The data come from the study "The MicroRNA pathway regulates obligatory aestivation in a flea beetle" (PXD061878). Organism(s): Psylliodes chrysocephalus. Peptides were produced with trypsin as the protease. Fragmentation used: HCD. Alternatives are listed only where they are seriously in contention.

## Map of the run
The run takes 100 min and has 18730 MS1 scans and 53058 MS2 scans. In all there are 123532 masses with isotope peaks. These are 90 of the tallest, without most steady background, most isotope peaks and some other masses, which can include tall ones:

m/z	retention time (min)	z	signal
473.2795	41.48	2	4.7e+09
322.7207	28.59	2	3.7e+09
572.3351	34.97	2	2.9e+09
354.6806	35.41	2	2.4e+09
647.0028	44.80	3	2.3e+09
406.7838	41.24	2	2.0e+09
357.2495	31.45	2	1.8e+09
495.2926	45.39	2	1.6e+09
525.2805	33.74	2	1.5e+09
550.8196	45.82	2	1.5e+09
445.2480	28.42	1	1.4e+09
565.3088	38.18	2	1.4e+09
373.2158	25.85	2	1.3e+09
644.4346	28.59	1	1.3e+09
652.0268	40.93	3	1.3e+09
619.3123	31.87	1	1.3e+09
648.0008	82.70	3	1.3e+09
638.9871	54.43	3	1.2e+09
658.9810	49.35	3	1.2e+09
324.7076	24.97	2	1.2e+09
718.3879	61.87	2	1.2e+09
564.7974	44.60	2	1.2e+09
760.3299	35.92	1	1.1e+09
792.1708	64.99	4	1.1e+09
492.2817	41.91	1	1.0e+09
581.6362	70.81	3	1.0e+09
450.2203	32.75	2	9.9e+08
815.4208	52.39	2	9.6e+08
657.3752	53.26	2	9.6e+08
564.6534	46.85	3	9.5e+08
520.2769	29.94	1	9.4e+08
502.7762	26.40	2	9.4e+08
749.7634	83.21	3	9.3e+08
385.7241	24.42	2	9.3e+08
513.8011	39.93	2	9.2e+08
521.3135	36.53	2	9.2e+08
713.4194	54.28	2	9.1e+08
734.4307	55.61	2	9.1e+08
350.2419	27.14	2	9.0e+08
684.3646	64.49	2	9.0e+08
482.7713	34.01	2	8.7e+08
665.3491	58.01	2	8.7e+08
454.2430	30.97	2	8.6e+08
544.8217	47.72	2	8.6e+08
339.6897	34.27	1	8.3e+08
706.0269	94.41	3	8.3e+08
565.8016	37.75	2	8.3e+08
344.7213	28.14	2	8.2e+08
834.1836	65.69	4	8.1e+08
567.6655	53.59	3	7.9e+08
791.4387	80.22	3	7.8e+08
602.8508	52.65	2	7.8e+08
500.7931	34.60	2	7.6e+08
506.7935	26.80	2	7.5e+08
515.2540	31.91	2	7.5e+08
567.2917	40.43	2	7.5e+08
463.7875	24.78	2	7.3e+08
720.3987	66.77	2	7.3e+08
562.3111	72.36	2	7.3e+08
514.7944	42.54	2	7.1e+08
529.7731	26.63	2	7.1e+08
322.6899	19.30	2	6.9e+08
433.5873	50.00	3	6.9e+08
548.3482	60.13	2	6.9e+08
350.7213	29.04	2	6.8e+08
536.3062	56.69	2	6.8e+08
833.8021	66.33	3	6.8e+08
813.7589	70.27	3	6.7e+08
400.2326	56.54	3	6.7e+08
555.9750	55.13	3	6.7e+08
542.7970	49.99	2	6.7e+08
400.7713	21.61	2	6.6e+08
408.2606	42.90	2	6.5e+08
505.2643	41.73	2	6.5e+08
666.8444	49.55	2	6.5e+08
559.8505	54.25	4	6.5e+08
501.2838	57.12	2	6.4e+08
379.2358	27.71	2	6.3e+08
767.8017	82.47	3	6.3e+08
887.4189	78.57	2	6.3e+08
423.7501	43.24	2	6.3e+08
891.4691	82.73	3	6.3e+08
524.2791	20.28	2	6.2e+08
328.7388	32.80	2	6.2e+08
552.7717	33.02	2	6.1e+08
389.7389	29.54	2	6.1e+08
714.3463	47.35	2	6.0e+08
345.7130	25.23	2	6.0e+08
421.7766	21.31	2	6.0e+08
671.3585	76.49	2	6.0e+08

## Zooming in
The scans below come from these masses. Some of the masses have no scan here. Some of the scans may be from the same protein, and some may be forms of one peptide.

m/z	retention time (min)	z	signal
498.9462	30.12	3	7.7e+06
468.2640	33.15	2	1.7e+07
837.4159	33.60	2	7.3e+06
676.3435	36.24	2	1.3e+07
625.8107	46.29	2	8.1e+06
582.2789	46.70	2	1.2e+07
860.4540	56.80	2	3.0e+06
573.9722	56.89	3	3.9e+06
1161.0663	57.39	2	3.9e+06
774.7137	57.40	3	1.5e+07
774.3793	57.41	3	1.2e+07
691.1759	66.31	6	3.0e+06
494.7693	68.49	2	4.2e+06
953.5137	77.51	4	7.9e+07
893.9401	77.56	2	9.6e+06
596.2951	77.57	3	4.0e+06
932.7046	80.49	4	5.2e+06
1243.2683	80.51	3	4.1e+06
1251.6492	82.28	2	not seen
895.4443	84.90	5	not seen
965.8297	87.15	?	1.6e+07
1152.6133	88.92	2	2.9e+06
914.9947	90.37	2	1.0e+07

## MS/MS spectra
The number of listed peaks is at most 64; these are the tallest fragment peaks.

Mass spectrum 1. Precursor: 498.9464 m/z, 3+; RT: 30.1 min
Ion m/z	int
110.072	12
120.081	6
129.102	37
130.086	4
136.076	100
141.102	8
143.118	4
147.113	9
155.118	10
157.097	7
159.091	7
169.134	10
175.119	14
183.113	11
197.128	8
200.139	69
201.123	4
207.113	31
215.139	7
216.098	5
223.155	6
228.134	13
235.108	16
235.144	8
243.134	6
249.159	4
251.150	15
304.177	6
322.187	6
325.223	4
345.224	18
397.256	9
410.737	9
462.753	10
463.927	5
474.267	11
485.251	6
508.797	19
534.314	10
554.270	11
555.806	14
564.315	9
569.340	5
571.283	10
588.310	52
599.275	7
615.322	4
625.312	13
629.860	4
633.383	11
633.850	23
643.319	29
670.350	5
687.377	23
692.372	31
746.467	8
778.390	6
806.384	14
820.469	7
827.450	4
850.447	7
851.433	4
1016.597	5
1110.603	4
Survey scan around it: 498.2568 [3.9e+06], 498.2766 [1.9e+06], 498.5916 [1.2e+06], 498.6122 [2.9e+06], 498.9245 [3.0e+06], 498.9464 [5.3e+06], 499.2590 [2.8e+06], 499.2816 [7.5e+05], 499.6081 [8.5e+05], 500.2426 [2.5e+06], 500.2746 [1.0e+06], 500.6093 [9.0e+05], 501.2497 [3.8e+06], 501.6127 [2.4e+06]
Possible sequences:
1. NIGVSNYLVHHLK via the M+1 peak (secure, 99%)
From: NADP-dependent oxidoreductase domain-containing protein (PSYICH_LOCUS8373, A0A9P0GEQ4)
Labelled peaks: immonium Y (136.076); a2 (200.139); y1-H2O (129.102); y11++ (633.850); y9++ (555.806); b2 (228.134); immonium H (110.072); y5 (633.383); y4 (534.314); y1 (147.113); y3 (397.256); y6 (746.467); y9 (1110.603); y1-NH3 (130.086)

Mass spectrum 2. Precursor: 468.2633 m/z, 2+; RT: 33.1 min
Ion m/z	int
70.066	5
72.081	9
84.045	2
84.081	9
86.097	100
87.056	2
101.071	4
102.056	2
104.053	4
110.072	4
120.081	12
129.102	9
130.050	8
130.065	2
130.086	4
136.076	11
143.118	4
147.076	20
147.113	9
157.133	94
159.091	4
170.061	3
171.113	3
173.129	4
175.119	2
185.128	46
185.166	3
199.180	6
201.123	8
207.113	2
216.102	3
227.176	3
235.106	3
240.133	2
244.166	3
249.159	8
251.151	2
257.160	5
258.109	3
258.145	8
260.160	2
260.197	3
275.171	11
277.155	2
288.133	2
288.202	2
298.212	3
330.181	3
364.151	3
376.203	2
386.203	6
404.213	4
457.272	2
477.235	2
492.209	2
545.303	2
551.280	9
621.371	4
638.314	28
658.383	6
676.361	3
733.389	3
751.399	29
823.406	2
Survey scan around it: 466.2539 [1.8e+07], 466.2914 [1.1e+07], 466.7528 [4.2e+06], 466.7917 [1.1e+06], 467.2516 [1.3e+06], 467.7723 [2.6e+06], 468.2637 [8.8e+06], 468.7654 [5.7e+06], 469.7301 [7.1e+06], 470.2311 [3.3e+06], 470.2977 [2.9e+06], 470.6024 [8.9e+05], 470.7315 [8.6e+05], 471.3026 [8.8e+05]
Possible sequences:
1. ALLSFEQK (secure, 99%)
From: NADP-dependent oxidoreductase domain-containing protein (PSYICH_LOCUS8373, A0A9P0GEQ4)
Labelled peaks: immonium L/I (86.097); a2 (157.133); b2 (185.128); y6 (751.399); y5 (638.314); immonium F (120.081); y2 (275.171); y1-H2O (129.102); y1 (147.113); y4 (551.280); immonium K-NH3 (84.081); LS internal (201.123); y2-NH3 (258.145); LL-CO internal (199.180); y3-H2O (386.203); y2-H2O (257.160); y1-NH3 (130.086); LS-CO internal (173.129); y3 (404.213); immonium Q (101.071); SF internal (235.106); LL internal (227.176); EQ internal (258.109); y6-H2O (733.389); SFE internal (364.151); b3 (298.212); immonium E-H2O (84.045); y6++ (376.203); LSFE internal (477.235); SF-CO internal (207.113); immonium E (102.056); SFEQ internal (492.209)

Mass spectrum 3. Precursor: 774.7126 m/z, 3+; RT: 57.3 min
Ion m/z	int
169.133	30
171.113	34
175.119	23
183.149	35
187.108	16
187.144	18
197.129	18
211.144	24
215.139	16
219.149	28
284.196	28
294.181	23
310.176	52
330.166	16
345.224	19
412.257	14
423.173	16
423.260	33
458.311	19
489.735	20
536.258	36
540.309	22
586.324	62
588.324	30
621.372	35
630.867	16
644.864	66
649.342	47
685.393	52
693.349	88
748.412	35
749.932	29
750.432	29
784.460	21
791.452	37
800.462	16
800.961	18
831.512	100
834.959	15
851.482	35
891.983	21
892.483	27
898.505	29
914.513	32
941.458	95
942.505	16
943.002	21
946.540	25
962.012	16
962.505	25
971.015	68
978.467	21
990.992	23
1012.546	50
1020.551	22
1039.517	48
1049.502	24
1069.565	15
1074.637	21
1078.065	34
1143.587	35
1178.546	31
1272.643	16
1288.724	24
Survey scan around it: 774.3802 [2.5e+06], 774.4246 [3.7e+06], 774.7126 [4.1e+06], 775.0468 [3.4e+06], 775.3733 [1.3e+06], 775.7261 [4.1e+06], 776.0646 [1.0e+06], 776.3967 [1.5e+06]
Possible sequences:
1. GNHNLLVDDAEMNNVVYLYK via the M+1 peak (secure, 99%)
From: C-CAP/cofactor C-like domain-containing protein (PSYICH_LOCUS6507, A0A9P0CT59)
Labelled peaks: y4 (586.324); y2 (310.176); y5 (685.393); y8 (1012.546); b6 (649.342); b5 (536.258); y9 (1143.587); b7 (748.412); y3 (423.260); b11 (1178.546); y7 (898.505); b10 (1049.502); b9 (978.467); y6 (784.460); b9++ (489.735); b4 (423.173)

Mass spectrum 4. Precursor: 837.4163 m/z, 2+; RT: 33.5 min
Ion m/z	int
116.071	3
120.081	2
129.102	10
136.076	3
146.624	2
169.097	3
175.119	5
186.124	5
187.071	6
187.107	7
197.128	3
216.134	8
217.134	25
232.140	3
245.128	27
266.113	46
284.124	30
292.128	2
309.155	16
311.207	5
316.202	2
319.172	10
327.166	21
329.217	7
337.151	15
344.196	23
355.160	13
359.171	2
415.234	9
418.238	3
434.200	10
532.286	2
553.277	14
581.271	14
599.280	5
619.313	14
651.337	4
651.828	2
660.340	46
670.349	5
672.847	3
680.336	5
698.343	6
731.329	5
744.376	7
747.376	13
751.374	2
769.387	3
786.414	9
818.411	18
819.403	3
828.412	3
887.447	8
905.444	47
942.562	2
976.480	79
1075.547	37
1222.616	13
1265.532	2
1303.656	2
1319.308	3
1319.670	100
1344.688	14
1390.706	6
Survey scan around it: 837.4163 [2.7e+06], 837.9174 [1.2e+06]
Possible sequences:
1. EGPAPFVASAQSNVSGR (secure, 99%)
From: C-CAP/cofactor C-like domain-containing protein (PSYICH_LOCUS6507, A0A9P0CT59)
Labelled peaks: y13 (1319.670); y10 (976.480); y9 (905.444); b3-H2O (266.113); y13++ (660.340); y11 (1075.547); b3 (284.124); PF internal (245.128); PF-CO internal (217.134); PFV internal (344.196); a4 (327.166); y8 (818.411); b4-H2O (337.151); y6 (619.313); b6-H2O (581.271); y12 (1222.616); b4 (355.160); y7 (747.376); y3 (319.172); b5-H2O (434.200); APFV internal (415.234); VS internal (187.107); y15++ (744.376); b7 (698.343); y14 (1390.706); b2 (187.071); b7-H2O (680.336); y1 (175.119); b6 (599.280); y13-H2O++ (651.337); b8 (769.387); y2 (232.140); y4 (418.238); p-H2O++ (828.412); PA internal (169.097); y13-NH3++ (651.828); y5 (532.286); b8-H2O (751.374); immonium F (120.081)

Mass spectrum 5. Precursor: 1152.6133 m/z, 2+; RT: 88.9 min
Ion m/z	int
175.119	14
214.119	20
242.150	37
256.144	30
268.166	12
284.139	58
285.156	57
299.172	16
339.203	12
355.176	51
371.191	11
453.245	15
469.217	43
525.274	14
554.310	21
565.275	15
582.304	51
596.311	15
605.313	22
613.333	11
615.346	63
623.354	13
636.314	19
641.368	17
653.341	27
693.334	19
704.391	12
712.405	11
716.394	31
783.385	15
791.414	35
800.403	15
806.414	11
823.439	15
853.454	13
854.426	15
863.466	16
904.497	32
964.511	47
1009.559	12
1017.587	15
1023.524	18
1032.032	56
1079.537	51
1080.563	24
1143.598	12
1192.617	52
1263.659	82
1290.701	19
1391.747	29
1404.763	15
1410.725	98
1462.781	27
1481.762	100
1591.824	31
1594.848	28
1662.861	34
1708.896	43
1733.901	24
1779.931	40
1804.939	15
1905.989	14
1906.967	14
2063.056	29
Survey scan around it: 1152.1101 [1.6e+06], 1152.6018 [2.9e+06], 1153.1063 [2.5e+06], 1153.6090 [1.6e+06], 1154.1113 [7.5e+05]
Possible sequences:
1. LQPWANLAFALDTFTPELTR (probable, 90%)
From: acid phosphatase (PSYICH_LOCUS12893, A0A9P0CZ68)
Labelled peaks: y13 (1481.762); y12 (1410.725); y11 (1263.659); y5 (615.346); PW internal (284.139); y18++ (1032.032); y10 (1192.617); y9 (1079.537); PWA internal (355.176); PWANL internal (582.304); y8 (964.511); PWAN internal (469.217); y15 (1708.896); y16 (1779.931); b2 (242.150); y6 (716.394); PW-CO internal (256.144); y18 (2063.056); y14 (1594.848); PWANLA internal (653.341); b6-NH3 (693.334); ANL internal (299.172); y7 (863.466); b7 (823.439); y1 (175.119); p-H2O++ (1143.598); b3 (339.203); b7-NH3 (806.414)

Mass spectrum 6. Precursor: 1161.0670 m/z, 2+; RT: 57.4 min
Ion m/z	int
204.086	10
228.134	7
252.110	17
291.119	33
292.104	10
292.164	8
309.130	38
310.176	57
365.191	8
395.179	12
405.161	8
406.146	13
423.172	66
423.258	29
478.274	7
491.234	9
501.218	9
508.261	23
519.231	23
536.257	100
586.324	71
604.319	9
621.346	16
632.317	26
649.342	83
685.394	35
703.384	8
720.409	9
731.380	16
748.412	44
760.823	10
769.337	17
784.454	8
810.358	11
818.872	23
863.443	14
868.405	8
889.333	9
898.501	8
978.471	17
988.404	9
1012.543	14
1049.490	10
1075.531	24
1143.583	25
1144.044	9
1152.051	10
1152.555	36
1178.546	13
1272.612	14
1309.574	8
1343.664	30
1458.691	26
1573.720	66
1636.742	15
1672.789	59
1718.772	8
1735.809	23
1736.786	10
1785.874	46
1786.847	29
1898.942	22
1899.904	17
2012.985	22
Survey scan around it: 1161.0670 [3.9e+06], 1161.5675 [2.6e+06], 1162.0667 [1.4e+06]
Possible sequences:
1. GNHNLLVDDAEMNNVVYLYK (secure, 99%)
From: C-CAP/cofactor C-like domain-containing protein (PSYICH_LOCUS6507, A0A9P0CT59)
Labelled peaks: b5 (536.257); b6 (649.342); y4 (586.324); b4 (423.172); y13 (1573.720); y14 (1672.789); y2 (310.176); y15 (1785.874); b7 (748.412); b3 (309.130); p-NH3++ (1152.555); y5 (685.394); b3-H2O (291.119); y11 (1343.664); y3 (423.258); y12 (1458.691); b6-NH3 (632.317); y9 (1143.583); y18++ (1075.531); b5-NH3 (519.231); b16 (1735.809); a5 (508.261); b15++ (818.872); y17 (2012.985); y16 (1898.942); NH internal (252.110); b9 (978.471); b14++ (769.337); b7-NH3 (731.380); a6 (621.346); b15 (1636.742); y10 (1272.612); b8 (863.443); y8 (1012.543); b4-NH3 (406.146); b11 (1178.546); a4 (395.179); b15-NH3++ (810.358); p-H2O++ (1152.051); b10 (1049.490); b3-NH3 (292.104); b14-NH3++ (760.823); a7 (720.409); HNL internal (365.191); y6 (784.454); b12 (1309.574); b4-H2O (405.161); b16-NH3 (1718.772); b16++ (868.405); y7 (898.501); y2-H2O (292.164); NL internal (228.134); HNLL internal (478.274)

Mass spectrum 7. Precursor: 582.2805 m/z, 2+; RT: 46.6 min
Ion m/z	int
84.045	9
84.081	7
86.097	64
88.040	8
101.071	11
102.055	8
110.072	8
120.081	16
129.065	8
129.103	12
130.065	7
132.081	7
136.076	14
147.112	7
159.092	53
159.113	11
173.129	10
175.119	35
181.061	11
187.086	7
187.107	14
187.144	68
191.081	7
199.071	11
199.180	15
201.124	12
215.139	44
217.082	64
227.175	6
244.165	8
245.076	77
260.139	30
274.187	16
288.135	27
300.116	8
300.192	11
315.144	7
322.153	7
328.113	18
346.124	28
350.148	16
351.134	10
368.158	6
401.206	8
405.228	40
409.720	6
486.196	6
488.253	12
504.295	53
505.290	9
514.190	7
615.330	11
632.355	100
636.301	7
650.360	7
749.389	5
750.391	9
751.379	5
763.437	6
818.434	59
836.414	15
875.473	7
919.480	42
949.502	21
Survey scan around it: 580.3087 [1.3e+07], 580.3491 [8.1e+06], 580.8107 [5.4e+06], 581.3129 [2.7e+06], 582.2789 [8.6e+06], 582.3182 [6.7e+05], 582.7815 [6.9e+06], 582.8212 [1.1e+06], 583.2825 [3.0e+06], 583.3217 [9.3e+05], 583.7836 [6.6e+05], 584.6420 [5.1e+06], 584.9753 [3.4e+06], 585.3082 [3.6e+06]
Possible sequences:
1. DETWQVMVR (secure, 99%)
From: NADP-dependent oxidoreductase domain-containing protein (PSYICH_LOCUS8373, A0A9P0GEQ4)
Labelled peaks: y5 (632.355); b2 (245.076); a2 (217.082); y6 (818.434); immonium W (159.092); y4 (504.295); y7 (919.480); y3 (405.228); y1 (175.119); TW-CO internal (260.139); b3 (346.124); TW internal (288.135); b3-H2O (328.113); y2 (274.187); immonium Q (101.071); y5-NH3 (615.330); immonium E-H2O (84.045); a1 (88.040); immonium E (102.055); y6-NH3++ (401.206); WQ internal (315.144); b4-H2O (514.190); y6++ (409.720)

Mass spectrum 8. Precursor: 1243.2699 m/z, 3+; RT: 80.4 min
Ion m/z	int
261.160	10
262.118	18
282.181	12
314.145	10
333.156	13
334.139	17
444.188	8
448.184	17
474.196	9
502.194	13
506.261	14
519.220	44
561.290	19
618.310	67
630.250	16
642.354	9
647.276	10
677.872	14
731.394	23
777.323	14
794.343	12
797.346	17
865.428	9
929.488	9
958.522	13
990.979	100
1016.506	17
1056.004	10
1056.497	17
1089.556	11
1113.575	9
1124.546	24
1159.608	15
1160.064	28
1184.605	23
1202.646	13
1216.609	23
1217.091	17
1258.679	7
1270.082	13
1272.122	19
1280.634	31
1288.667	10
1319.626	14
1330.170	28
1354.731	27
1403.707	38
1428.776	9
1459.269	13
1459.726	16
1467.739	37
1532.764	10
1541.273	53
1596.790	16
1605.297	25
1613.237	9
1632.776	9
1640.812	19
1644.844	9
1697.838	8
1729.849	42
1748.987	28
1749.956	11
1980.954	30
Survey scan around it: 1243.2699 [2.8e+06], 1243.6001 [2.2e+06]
Possible sequences:
1. DAFNAQFQFVQLASESSKPSNNDLMNLLGPTSEK (secure, 99%)
From: C-CAP/cofactor C-like domain-containing protein (PSYICH_LOCUS6507, A0A9P0CT59)
Labelled peaks: b18-H2O++ (990.979); y6 (618.310); y28++ (1541.273); b5 (519.220); y16 (1729.849); y26++ (1403.707); y27++ (1467.739); y24++ (1280.634); b18-H2O (1980.954); y25++ (1330.170); y22++ (1160.064); y29++ (1605.297); y21++ (1124.546); y7 (731.394); y23++ (1216.609); y24-NH3++ (1272.122); y5 (561.290); y30++ (1640.812); FN internal (262.118); b3 (334.139); b4 (448.184); y19++ (1016.506); y29-NH3++ (1596.790); b6-NH3 (630.250); b7-NH3 (777.323); y9 (958.522); y11 (1202.646); AFN internal (333.156); b5-NH3 (502.194); b7 (794.343); y10 (1089.556); b6 (647.276); y28-NH3++ (1532.764); NAQ internal (314.145); y16++ (865.428); y31++ (1697.838)

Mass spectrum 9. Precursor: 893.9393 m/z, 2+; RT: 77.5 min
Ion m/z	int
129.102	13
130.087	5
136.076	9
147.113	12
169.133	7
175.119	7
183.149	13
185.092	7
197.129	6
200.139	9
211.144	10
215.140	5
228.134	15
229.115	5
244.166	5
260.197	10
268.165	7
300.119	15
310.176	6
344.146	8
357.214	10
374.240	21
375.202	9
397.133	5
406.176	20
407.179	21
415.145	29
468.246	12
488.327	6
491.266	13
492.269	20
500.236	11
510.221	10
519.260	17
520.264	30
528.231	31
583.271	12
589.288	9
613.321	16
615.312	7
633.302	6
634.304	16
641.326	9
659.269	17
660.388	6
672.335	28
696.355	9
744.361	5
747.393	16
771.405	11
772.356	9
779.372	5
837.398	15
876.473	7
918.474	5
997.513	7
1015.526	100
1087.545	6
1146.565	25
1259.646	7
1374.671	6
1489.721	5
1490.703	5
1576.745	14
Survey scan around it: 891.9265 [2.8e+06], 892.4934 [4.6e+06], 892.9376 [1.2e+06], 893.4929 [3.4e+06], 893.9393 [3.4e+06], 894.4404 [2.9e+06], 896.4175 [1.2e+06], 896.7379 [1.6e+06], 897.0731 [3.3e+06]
Possible sequences:
1. LPSDDLMPFVGFGTYK (secure, 99%)
From: NADP-dependent oxidoreductase domain-containing protein (PSYICH_LOCUS8373, A0A9P0GEQ4)
Labelled peaks: y9 (1015.526); b5 (528.231); PSDD internal (415.145); y6 (672.335); y10 (1146.565); PSDDLM internal (659.269); PSD internal (300.119); y15++ (837.398); y14 (1576.745); y1-H2O (129.102); a2 (183.149); y1 (147.113); y4 (468.246); y7 (771.405); a5 (500.236); b2 (211.144); b5-H2O (510.221); immonium Y (136.076); b7 (772.356); DDL internal (344.146); y11 (1259.646); y9-H2O (997.513); y5 (615.312); PS internal (185.092); y2 (310.176); y12 (1374.671); y1-NH3 (130.087); y8 (918.474); a7 (744.361)

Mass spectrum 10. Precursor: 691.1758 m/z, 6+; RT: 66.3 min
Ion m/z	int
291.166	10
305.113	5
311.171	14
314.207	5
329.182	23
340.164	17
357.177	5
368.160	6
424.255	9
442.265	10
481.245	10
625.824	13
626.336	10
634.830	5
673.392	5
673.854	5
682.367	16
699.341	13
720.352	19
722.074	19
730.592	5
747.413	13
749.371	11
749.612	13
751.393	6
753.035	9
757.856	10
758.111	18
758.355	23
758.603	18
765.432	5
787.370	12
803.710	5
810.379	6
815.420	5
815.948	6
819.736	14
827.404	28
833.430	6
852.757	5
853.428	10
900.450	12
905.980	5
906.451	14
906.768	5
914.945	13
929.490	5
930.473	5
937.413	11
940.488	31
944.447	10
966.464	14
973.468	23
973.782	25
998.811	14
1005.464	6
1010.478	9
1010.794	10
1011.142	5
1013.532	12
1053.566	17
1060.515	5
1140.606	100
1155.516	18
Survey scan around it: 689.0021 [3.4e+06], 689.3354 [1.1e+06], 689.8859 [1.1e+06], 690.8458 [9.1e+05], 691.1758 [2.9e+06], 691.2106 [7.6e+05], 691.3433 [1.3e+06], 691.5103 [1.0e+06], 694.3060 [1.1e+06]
Possible sequences:
1. VYTLQDLLFQSDC(+57.02)VSLHC(+57.02)TLNEHNHHLINEFTIK via the M+3 peak (probable, 85%)
From: C-terminal-binding protein (PSYICH_LOCUS1097, A0A9P0G7N7)
Labelled peaks: y24+++ (973.468); b6 (720.352); y20+++ (819.736); y10++ (626.336); y23+++ (944.447); b17++ (1010.478); y18+++ (753.035); y6 (751.393); b7 (833.430); b8-NH3 (929.490); b7-H2O (815.420); y17++ (1060.515); y21+++ (852.757)

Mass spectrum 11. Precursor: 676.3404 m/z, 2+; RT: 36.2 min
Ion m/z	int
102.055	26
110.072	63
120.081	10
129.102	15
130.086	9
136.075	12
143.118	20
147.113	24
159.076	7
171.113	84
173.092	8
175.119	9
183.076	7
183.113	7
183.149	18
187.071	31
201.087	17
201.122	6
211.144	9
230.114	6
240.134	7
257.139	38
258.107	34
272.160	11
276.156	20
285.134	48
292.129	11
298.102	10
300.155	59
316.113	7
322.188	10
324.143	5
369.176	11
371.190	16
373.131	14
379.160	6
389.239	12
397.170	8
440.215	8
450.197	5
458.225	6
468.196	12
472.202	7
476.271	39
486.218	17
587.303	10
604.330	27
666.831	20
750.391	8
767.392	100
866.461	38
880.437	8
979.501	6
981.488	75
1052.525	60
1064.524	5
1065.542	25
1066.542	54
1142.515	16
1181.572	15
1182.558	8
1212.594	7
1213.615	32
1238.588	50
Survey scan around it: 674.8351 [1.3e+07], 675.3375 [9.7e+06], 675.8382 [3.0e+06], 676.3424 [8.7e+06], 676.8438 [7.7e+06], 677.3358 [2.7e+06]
Possible sequences:
1. LGEADVYQSIEK (secure, 99%)
From: NADP-dependent oxidoreductase domain-containing protein (PSYICH_LOCUS8373, A0A9P0GEQ4)
Labelled peaks: y6 (767.392); b2 (171.113); y8 (981.488); y9 (1052.525); b3 (300.155); y11 (1238.588); y4 (476.271); y7 (866.461); GEA internal (258.107); GE internal (187.071); y5 (604.330); immonium E (102.055); y1 (147.113); a2 (143.118); y2 (276.156); b5 (486.218); EA internal (201.087); b4 (371.190); y10 (1181.572); y1-H2O (129.102); y3 (389.239); immonium Y (136.075); YQ internal (292.129); a3 (272.160); y5-NH3 (587.303); EAD-H2O internal (298.102); y1-NH3 (130.086); EA-CO internal (173.092); EA-H2O internal (183.076); GE-CO internal (159.076); EAD internal (316.113); SI-H2O internal (183.113); a5 (458.225); SI internal (201.122); YQS internal (379.160)

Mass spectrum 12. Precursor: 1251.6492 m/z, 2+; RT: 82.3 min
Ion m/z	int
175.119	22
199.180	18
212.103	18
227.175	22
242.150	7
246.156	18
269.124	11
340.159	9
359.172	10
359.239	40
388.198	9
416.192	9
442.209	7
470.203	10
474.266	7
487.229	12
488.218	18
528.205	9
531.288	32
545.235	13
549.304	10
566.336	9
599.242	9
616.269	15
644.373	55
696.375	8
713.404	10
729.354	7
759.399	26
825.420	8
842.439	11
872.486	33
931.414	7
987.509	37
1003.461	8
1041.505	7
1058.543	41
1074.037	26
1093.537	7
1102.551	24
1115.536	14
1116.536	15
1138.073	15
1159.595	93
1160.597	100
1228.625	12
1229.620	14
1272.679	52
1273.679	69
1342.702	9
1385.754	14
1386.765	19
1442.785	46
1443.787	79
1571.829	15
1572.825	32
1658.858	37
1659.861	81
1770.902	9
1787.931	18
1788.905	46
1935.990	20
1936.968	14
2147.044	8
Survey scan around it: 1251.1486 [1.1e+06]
Possible sequences: no peptide assigned

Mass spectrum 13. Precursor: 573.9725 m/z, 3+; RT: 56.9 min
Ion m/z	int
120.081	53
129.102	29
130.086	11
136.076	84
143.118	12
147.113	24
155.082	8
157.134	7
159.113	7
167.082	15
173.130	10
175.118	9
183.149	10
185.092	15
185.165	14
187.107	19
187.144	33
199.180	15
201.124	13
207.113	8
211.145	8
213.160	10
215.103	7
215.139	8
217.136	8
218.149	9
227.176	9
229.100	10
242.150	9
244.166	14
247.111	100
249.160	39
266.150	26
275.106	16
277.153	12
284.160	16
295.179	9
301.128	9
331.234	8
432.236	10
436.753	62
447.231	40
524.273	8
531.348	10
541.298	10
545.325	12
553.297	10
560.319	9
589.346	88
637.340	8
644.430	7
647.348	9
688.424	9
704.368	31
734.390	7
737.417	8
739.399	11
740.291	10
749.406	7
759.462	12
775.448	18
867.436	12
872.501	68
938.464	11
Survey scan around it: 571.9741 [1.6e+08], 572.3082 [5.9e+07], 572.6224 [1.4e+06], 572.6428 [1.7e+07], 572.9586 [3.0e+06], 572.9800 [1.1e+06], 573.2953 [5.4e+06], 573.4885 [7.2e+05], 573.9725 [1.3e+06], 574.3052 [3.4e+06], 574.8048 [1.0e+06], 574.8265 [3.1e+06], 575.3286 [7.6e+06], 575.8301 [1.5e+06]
Possible sequences:
1. QEGILLQAYGSLGGTGR (secure, 99%)
From: NADP-dependent oxidoreductase domain-containing protein (PSYICH_LOCUS8373, A0A9P0GEQ4)
Labelled peaks: immonium Y (136.076); y5 (447.231); y8 (704.368); y9 (867.436); y10 (938.464); b5 (541.298); y1 (175.118); y6 (560.319); y7 (647.348); b5-NH3 (524.273)

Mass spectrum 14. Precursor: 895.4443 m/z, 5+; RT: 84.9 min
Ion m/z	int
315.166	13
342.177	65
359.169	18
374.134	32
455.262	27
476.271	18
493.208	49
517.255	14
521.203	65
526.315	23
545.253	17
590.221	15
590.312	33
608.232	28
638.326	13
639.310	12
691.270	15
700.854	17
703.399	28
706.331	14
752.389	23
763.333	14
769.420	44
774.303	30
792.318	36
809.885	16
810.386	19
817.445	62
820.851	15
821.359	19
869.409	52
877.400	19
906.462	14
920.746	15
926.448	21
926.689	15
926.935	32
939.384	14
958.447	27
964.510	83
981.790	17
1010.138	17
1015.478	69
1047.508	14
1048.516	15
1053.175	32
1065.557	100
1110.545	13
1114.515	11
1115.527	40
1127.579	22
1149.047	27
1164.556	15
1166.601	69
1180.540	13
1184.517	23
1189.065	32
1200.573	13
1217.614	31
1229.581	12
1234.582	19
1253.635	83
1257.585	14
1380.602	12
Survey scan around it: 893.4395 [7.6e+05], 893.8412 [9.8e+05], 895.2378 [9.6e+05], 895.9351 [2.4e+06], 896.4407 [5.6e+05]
Possible sequences:
1. NNLISNIPNFWITAIMNHPDLNALLDDTEEDC(+57.02)LHHLTR via the M+3 peak (favoured, 80%)
2. NNLISNIPNFWITAIMN(+0.98)HPDLNALLDDTEEDC(+57.02)LHHLTR via the M+2 peak (outside chance, 10%)
From: Protein SET (PSYICH_LOCUS4631, A0A9P0G5V8)
Labelled peaks, taking the likeliest candidate: y26+++ (1015.478); b3 (342.177); b7 (769.420); y20++ (1189.065); y27+++ (1053.175); b4 (455.262); y4 (526.315); b7-NH3 (752.389); b10 (1127.579); y14++ (877.400); y31+++ (1234.582); y13++ iso1 (821.359); PNF internal (359.169); y25+++ (981.790); PNFW internal (545.253); y13++ (820.851); y21++ (1257.585); y8-H2O++ (517.255); y12++ (763.333); b10-NH3 (1110.545); ISN internal (315.166); y9 (1180.540); b6-H2O (638.326); b6-NH3 (639.310)

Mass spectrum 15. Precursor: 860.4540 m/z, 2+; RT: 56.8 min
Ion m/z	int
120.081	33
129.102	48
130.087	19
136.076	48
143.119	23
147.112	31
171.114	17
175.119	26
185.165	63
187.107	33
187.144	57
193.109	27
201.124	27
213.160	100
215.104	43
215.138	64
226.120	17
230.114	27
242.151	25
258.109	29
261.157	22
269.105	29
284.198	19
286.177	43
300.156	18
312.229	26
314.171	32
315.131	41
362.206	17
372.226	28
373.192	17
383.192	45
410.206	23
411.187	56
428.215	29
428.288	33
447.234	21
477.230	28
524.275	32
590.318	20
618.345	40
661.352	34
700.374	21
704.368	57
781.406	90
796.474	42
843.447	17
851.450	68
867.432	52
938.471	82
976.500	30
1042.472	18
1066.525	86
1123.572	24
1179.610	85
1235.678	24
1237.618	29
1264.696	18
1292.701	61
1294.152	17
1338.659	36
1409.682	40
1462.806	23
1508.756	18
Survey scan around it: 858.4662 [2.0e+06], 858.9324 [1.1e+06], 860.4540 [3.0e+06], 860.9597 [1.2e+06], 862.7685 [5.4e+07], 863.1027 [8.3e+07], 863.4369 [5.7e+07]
Same neutral mass as scan 13, in a different charge state and at about the same time. Recurring here: that scan's y1, y5, y8, y9 and y10.
Possible sequences:
1. QEGILLQAYGSLGGTGR (secure, 99%)
From: NADP-dependent oxidoreductase domain-containing protein (PSYICH_LOCUS8373, A0A9P0GEQ4)
Labelled peaks: y11 (1066.525); y12 (1179.610); y10 (938.471); p-H2O++ (851.450); y13 (1292.701); y8 (704.368); b4-NH3 (411.187); y9 (867.432); immonium Y (136.076); b3 (315.131); b5-NH3 (524.275); b2 (258.109); b4 (428.215); a2 (230.114); y1 (175.119); y15 (1462.806); b4-H2O (410.206); y5 (447.234); y12++ (590.318); GIL internal (284.198); EGI internal (300.156)
Looks chimeric with: VLVATNFDTVALDTNK, charge 2, m/z 860.96; its peaks: y1 (147.112); b2 (213.160); y2 (261.157); b3 (312.229); y3 (362.206); y4 (477.230); y6 (661.352); y9 (976.500); y10 (1123.572); y12 (1338.659); y14 (1508.756)

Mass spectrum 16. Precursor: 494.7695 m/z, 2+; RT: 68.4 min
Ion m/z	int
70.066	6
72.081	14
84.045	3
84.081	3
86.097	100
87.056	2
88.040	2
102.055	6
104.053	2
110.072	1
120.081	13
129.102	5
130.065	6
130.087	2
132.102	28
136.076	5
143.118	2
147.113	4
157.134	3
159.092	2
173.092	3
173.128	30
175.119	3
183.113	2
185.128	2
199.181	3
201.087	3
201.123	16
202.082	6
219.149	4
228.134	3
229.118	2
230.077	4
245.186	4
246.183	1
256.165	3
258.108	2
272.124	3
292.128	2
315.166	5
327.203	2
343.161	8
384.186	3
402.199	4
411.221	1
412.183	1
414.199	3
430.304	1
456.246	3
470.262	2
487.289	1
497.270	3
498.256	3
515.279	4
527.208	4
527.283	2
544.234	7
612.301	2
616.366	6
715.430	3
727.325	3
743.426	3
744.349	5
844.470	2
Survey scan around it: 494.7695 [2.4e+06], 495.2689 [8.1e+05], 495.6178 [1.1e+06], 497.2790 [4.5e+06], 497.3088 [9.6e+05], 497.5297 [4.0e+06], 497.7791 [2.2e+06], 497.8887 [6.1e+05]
Possible sequences:
1. SISNLNDLL (secure, 99%)
From: Sorting nexin (PSYICH_LOCUS5683, A0A9P0CRZ4)
Labelled peaks: immonium L/I (86.097); a2 (173.128); y1 (132.102); b2 (201.123); SN internal (202.082); ISN internal (315.166); b7 (744.349); b5 (515.279); b4 (402.199); ND internal (230.077); y2 (245.186); b4-H2O (384.186); y4-H2O (456.246); b5-NH3 (498.256); b5-H2O (497.270); NL internal (228.134); b7-NH3 (727.325); immonium N (87.056); b6-NH3 (612.301); DL internal (229.118); immonium D (88.040); b2-H2O (183.113); a5 (487.289)
Looks chimeric with: AEAAIAIEVGEALVK, charge 3, m/z 495.28; its peaks: y1 (147.113); b2 (201.087); y2 (246.183); b3 (272.124); b4 (343.161); y4 (430.304); b6 (527.283); y6 (616.366); y7 (715.430)

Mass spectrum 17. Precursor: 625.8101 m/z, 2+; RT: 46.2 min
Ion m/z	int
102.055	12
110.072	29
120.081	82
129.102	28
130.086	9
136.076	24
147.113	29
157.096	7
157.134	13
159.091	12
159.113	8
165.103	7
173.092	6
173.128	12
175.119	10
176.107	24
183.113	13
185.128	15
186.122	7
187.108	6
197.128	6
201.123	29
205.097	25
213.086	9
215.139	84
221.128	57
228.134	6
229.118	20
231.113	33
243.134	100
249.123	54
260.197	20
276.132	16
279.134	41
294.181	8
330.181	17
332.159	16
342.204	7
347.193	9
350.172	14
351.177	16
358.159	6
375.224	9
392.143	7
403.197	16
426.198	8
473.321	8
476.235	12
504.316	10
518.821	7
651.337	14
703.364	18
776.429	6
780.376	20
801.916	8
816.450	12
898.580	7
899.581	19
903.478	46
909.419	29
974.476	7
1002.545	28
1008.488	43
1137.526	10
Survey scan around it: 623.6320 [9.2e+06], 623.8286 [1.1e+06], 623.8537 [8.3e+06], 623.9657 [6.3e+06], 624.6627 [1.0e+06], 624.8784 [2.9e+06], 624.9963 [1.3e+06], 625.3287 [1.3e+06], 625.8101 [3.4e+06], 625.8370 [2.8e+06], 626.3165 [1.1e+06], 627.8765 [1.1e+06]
Possible sequences:
1. LEVEEFEDIK (secure, 99%)
From: Protein SET (PSYICH_LOCUS4631, A0A9P0G5V8)
Labelled peaks: b2 (243.134); a2 (215.139); immonium F (120.081); y8 (1008.488); y7 (909.419); y1 (147.113); y1-H2O (129.102); y6 (780.376); y2 (260.197); y5 (651.337); immonium E (102.055); y9 (1137.526); y1-NH3 (130.086); y3 (375.224); FED internal (392.143); b3 (342.204); EVE internal (358.159)
Looks chimeric with: FTVSINIEAEK, charge 2, m/z 625.84; its peaks: b2 (249.123); y3 (347.193); y4 (476.235); y6 (703.364); y7 (816.450); y8 (903.478); y9 (1002.545)

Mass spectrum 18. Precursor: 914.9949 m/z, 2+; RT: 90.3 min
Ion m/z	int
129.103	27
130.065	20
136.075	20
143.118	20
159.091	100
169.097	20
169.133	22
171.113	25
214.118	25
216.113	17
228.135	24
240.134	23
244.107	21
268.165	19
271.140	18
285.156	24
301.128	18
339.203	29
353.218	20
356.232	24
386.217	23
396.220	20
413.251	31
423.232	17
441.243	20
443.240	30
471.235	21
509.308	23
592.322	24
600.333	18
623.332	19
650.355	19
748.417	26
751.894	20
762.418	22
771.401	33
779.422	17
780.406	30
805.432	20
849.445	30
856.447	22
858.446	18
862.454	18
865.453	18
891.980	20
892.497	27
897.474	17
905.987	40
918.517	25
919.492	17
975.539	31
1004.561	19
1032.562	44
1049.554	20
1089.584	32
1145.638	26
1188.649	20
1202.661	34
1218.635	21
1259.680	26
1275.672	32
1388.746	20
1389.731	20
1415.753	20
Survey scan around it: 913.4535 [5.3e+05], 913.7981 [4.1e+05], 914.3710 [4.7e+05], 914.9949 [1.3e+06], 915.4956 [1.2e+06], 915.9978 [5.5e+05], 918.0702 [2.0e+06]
Possible sequences: no confident match

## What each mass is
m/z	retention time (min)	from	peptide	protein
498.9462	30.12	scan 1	NIGVSNYLVHHLK via the M+1 peak	NADP-dependent oxidoreductase domain-containing protein (A0A9P0GEQ4)
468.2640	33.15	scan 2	ALLSFEQK	NADP-dependent oxidoreductase domain-containing protein (A0A9P0GEQ4)
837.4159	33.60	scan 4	EGPAPFVASAQSNVSGR	C-CAP/cofactor C-like domain-containing protein (A0A9P0CT59)
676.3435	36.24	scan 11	LGEADVYQSIEK	NADP-dependent oxidoreductase domain-containing protein (A0A9P0GEQ4)
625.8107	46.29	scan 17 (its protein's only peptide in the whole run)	LEVEEFEDIK	Protein SET (A0A9P0G5V8) (rests on one peptide)
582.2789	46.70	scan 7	DETWQVMVR	NADP-dependent oxidoreductase domain-containing protein (A0A9P0GEQ4)
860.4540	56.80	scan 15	QEGILLQAYGSLGGTGR	NADP-dependent oxidoreductase domain-containing protein (A0A9P0GEQ4)
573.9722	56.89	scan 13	QEGILLQAYGSLGGTGR	NADP-dependent oxidoreductase domain-containing protein (A0A9P0GEQ4)
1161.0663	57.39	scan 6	GNHNLLVDDAEMNNVVYLYK	C-CAP/cofactor C-like domain-containing protein (A0A9P0CT59)
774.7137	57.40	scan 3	GNHNLLVDDAEMNNVVYLYK via the M+1 peak	C-CAP/cofactor C-like domain-containing protein (A0A9P0CT59)
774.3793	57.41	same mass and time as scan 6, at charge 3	GNHNLLVDDAEMNNVVYLYK	C-CAP/cofactor C-like domain-containing protein (A0A9P0CT59)
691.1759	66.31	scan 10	VYTLQDLLFQSDC(+57.02)VSLHC(+57.02)TLNEHNHHLINEFTIK via the M+3 peak	C-terminal-binding protein (A0A9P0G7N7)
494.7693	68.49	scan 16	SISNLNDLL	Sorting nexin (A0A9P0CRZ4)
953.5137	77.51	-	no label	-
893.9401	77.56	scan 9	LPSDDLMPFVGFGTYK	NADP-dependent oxidoreductase domain-containing protein (A0A9P0GEQ4)
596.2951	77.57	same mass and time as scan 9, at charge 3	LPSDDLMPFVGFGTYK	NADP-dependent oxidoreductase domain-containing protein (A0A9P0GEQ4)
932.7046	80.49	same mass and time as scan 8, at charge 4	DAFNAQFQFVQLASESSKPSNNDLMNLLGPTSEK	C-CAP/cofactor C-like domain-containing protein (A0A9P0CT59)
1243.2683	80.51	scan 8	DAFNAQFQFVQLASESSKPSNNDLMNLLGPTSEK	C-CAP/cofactor C-like domain-containing protein (A0A9P0CT59)
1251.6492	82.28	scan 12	no label	-
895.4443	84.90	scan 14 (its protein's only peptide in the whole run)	NNLISNIPNFWITAIMNHPDLNALLDDTEEDC(+57.02)LHHLTR via the M+3 peak (uncertain)	Protein SET (A0A9P0G5V8) (rests on one peptide)
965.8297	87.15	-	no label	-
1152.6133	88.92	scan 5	LQPWANLAFALDTFTPELTR	acid phosphatase (A0A9P0CZ68)
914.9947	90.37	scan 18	no label	-

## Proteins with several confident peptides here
- Scans 1, 2, 7, 9, 11, 13 and 15: 6 peptides of NADP-dependent oxidoreductase domain-containing protein (PSYICH_LOCUS8373, A0A9P0GEQ4). These scans cover residues 40-55, 118-129, 166-174, 183-195, 228-244 and 307-314 of its 324 residues.
- Scans 3, 4, 6 and 8: 3 peptides of C-CAP/cofactor C-like domain-containing protein (PSYICH_LOCUS6507, A0A9P0CT59). These scans cover residues 37-70, 240-256 and 280-299 of its 420 residues.
- Scans 14 and 17: 2 peptides of Protein SET (PSYICH_LOCUS4631, A0A9P0G5V8). These scans cover residues 70-117 of its 239 residues.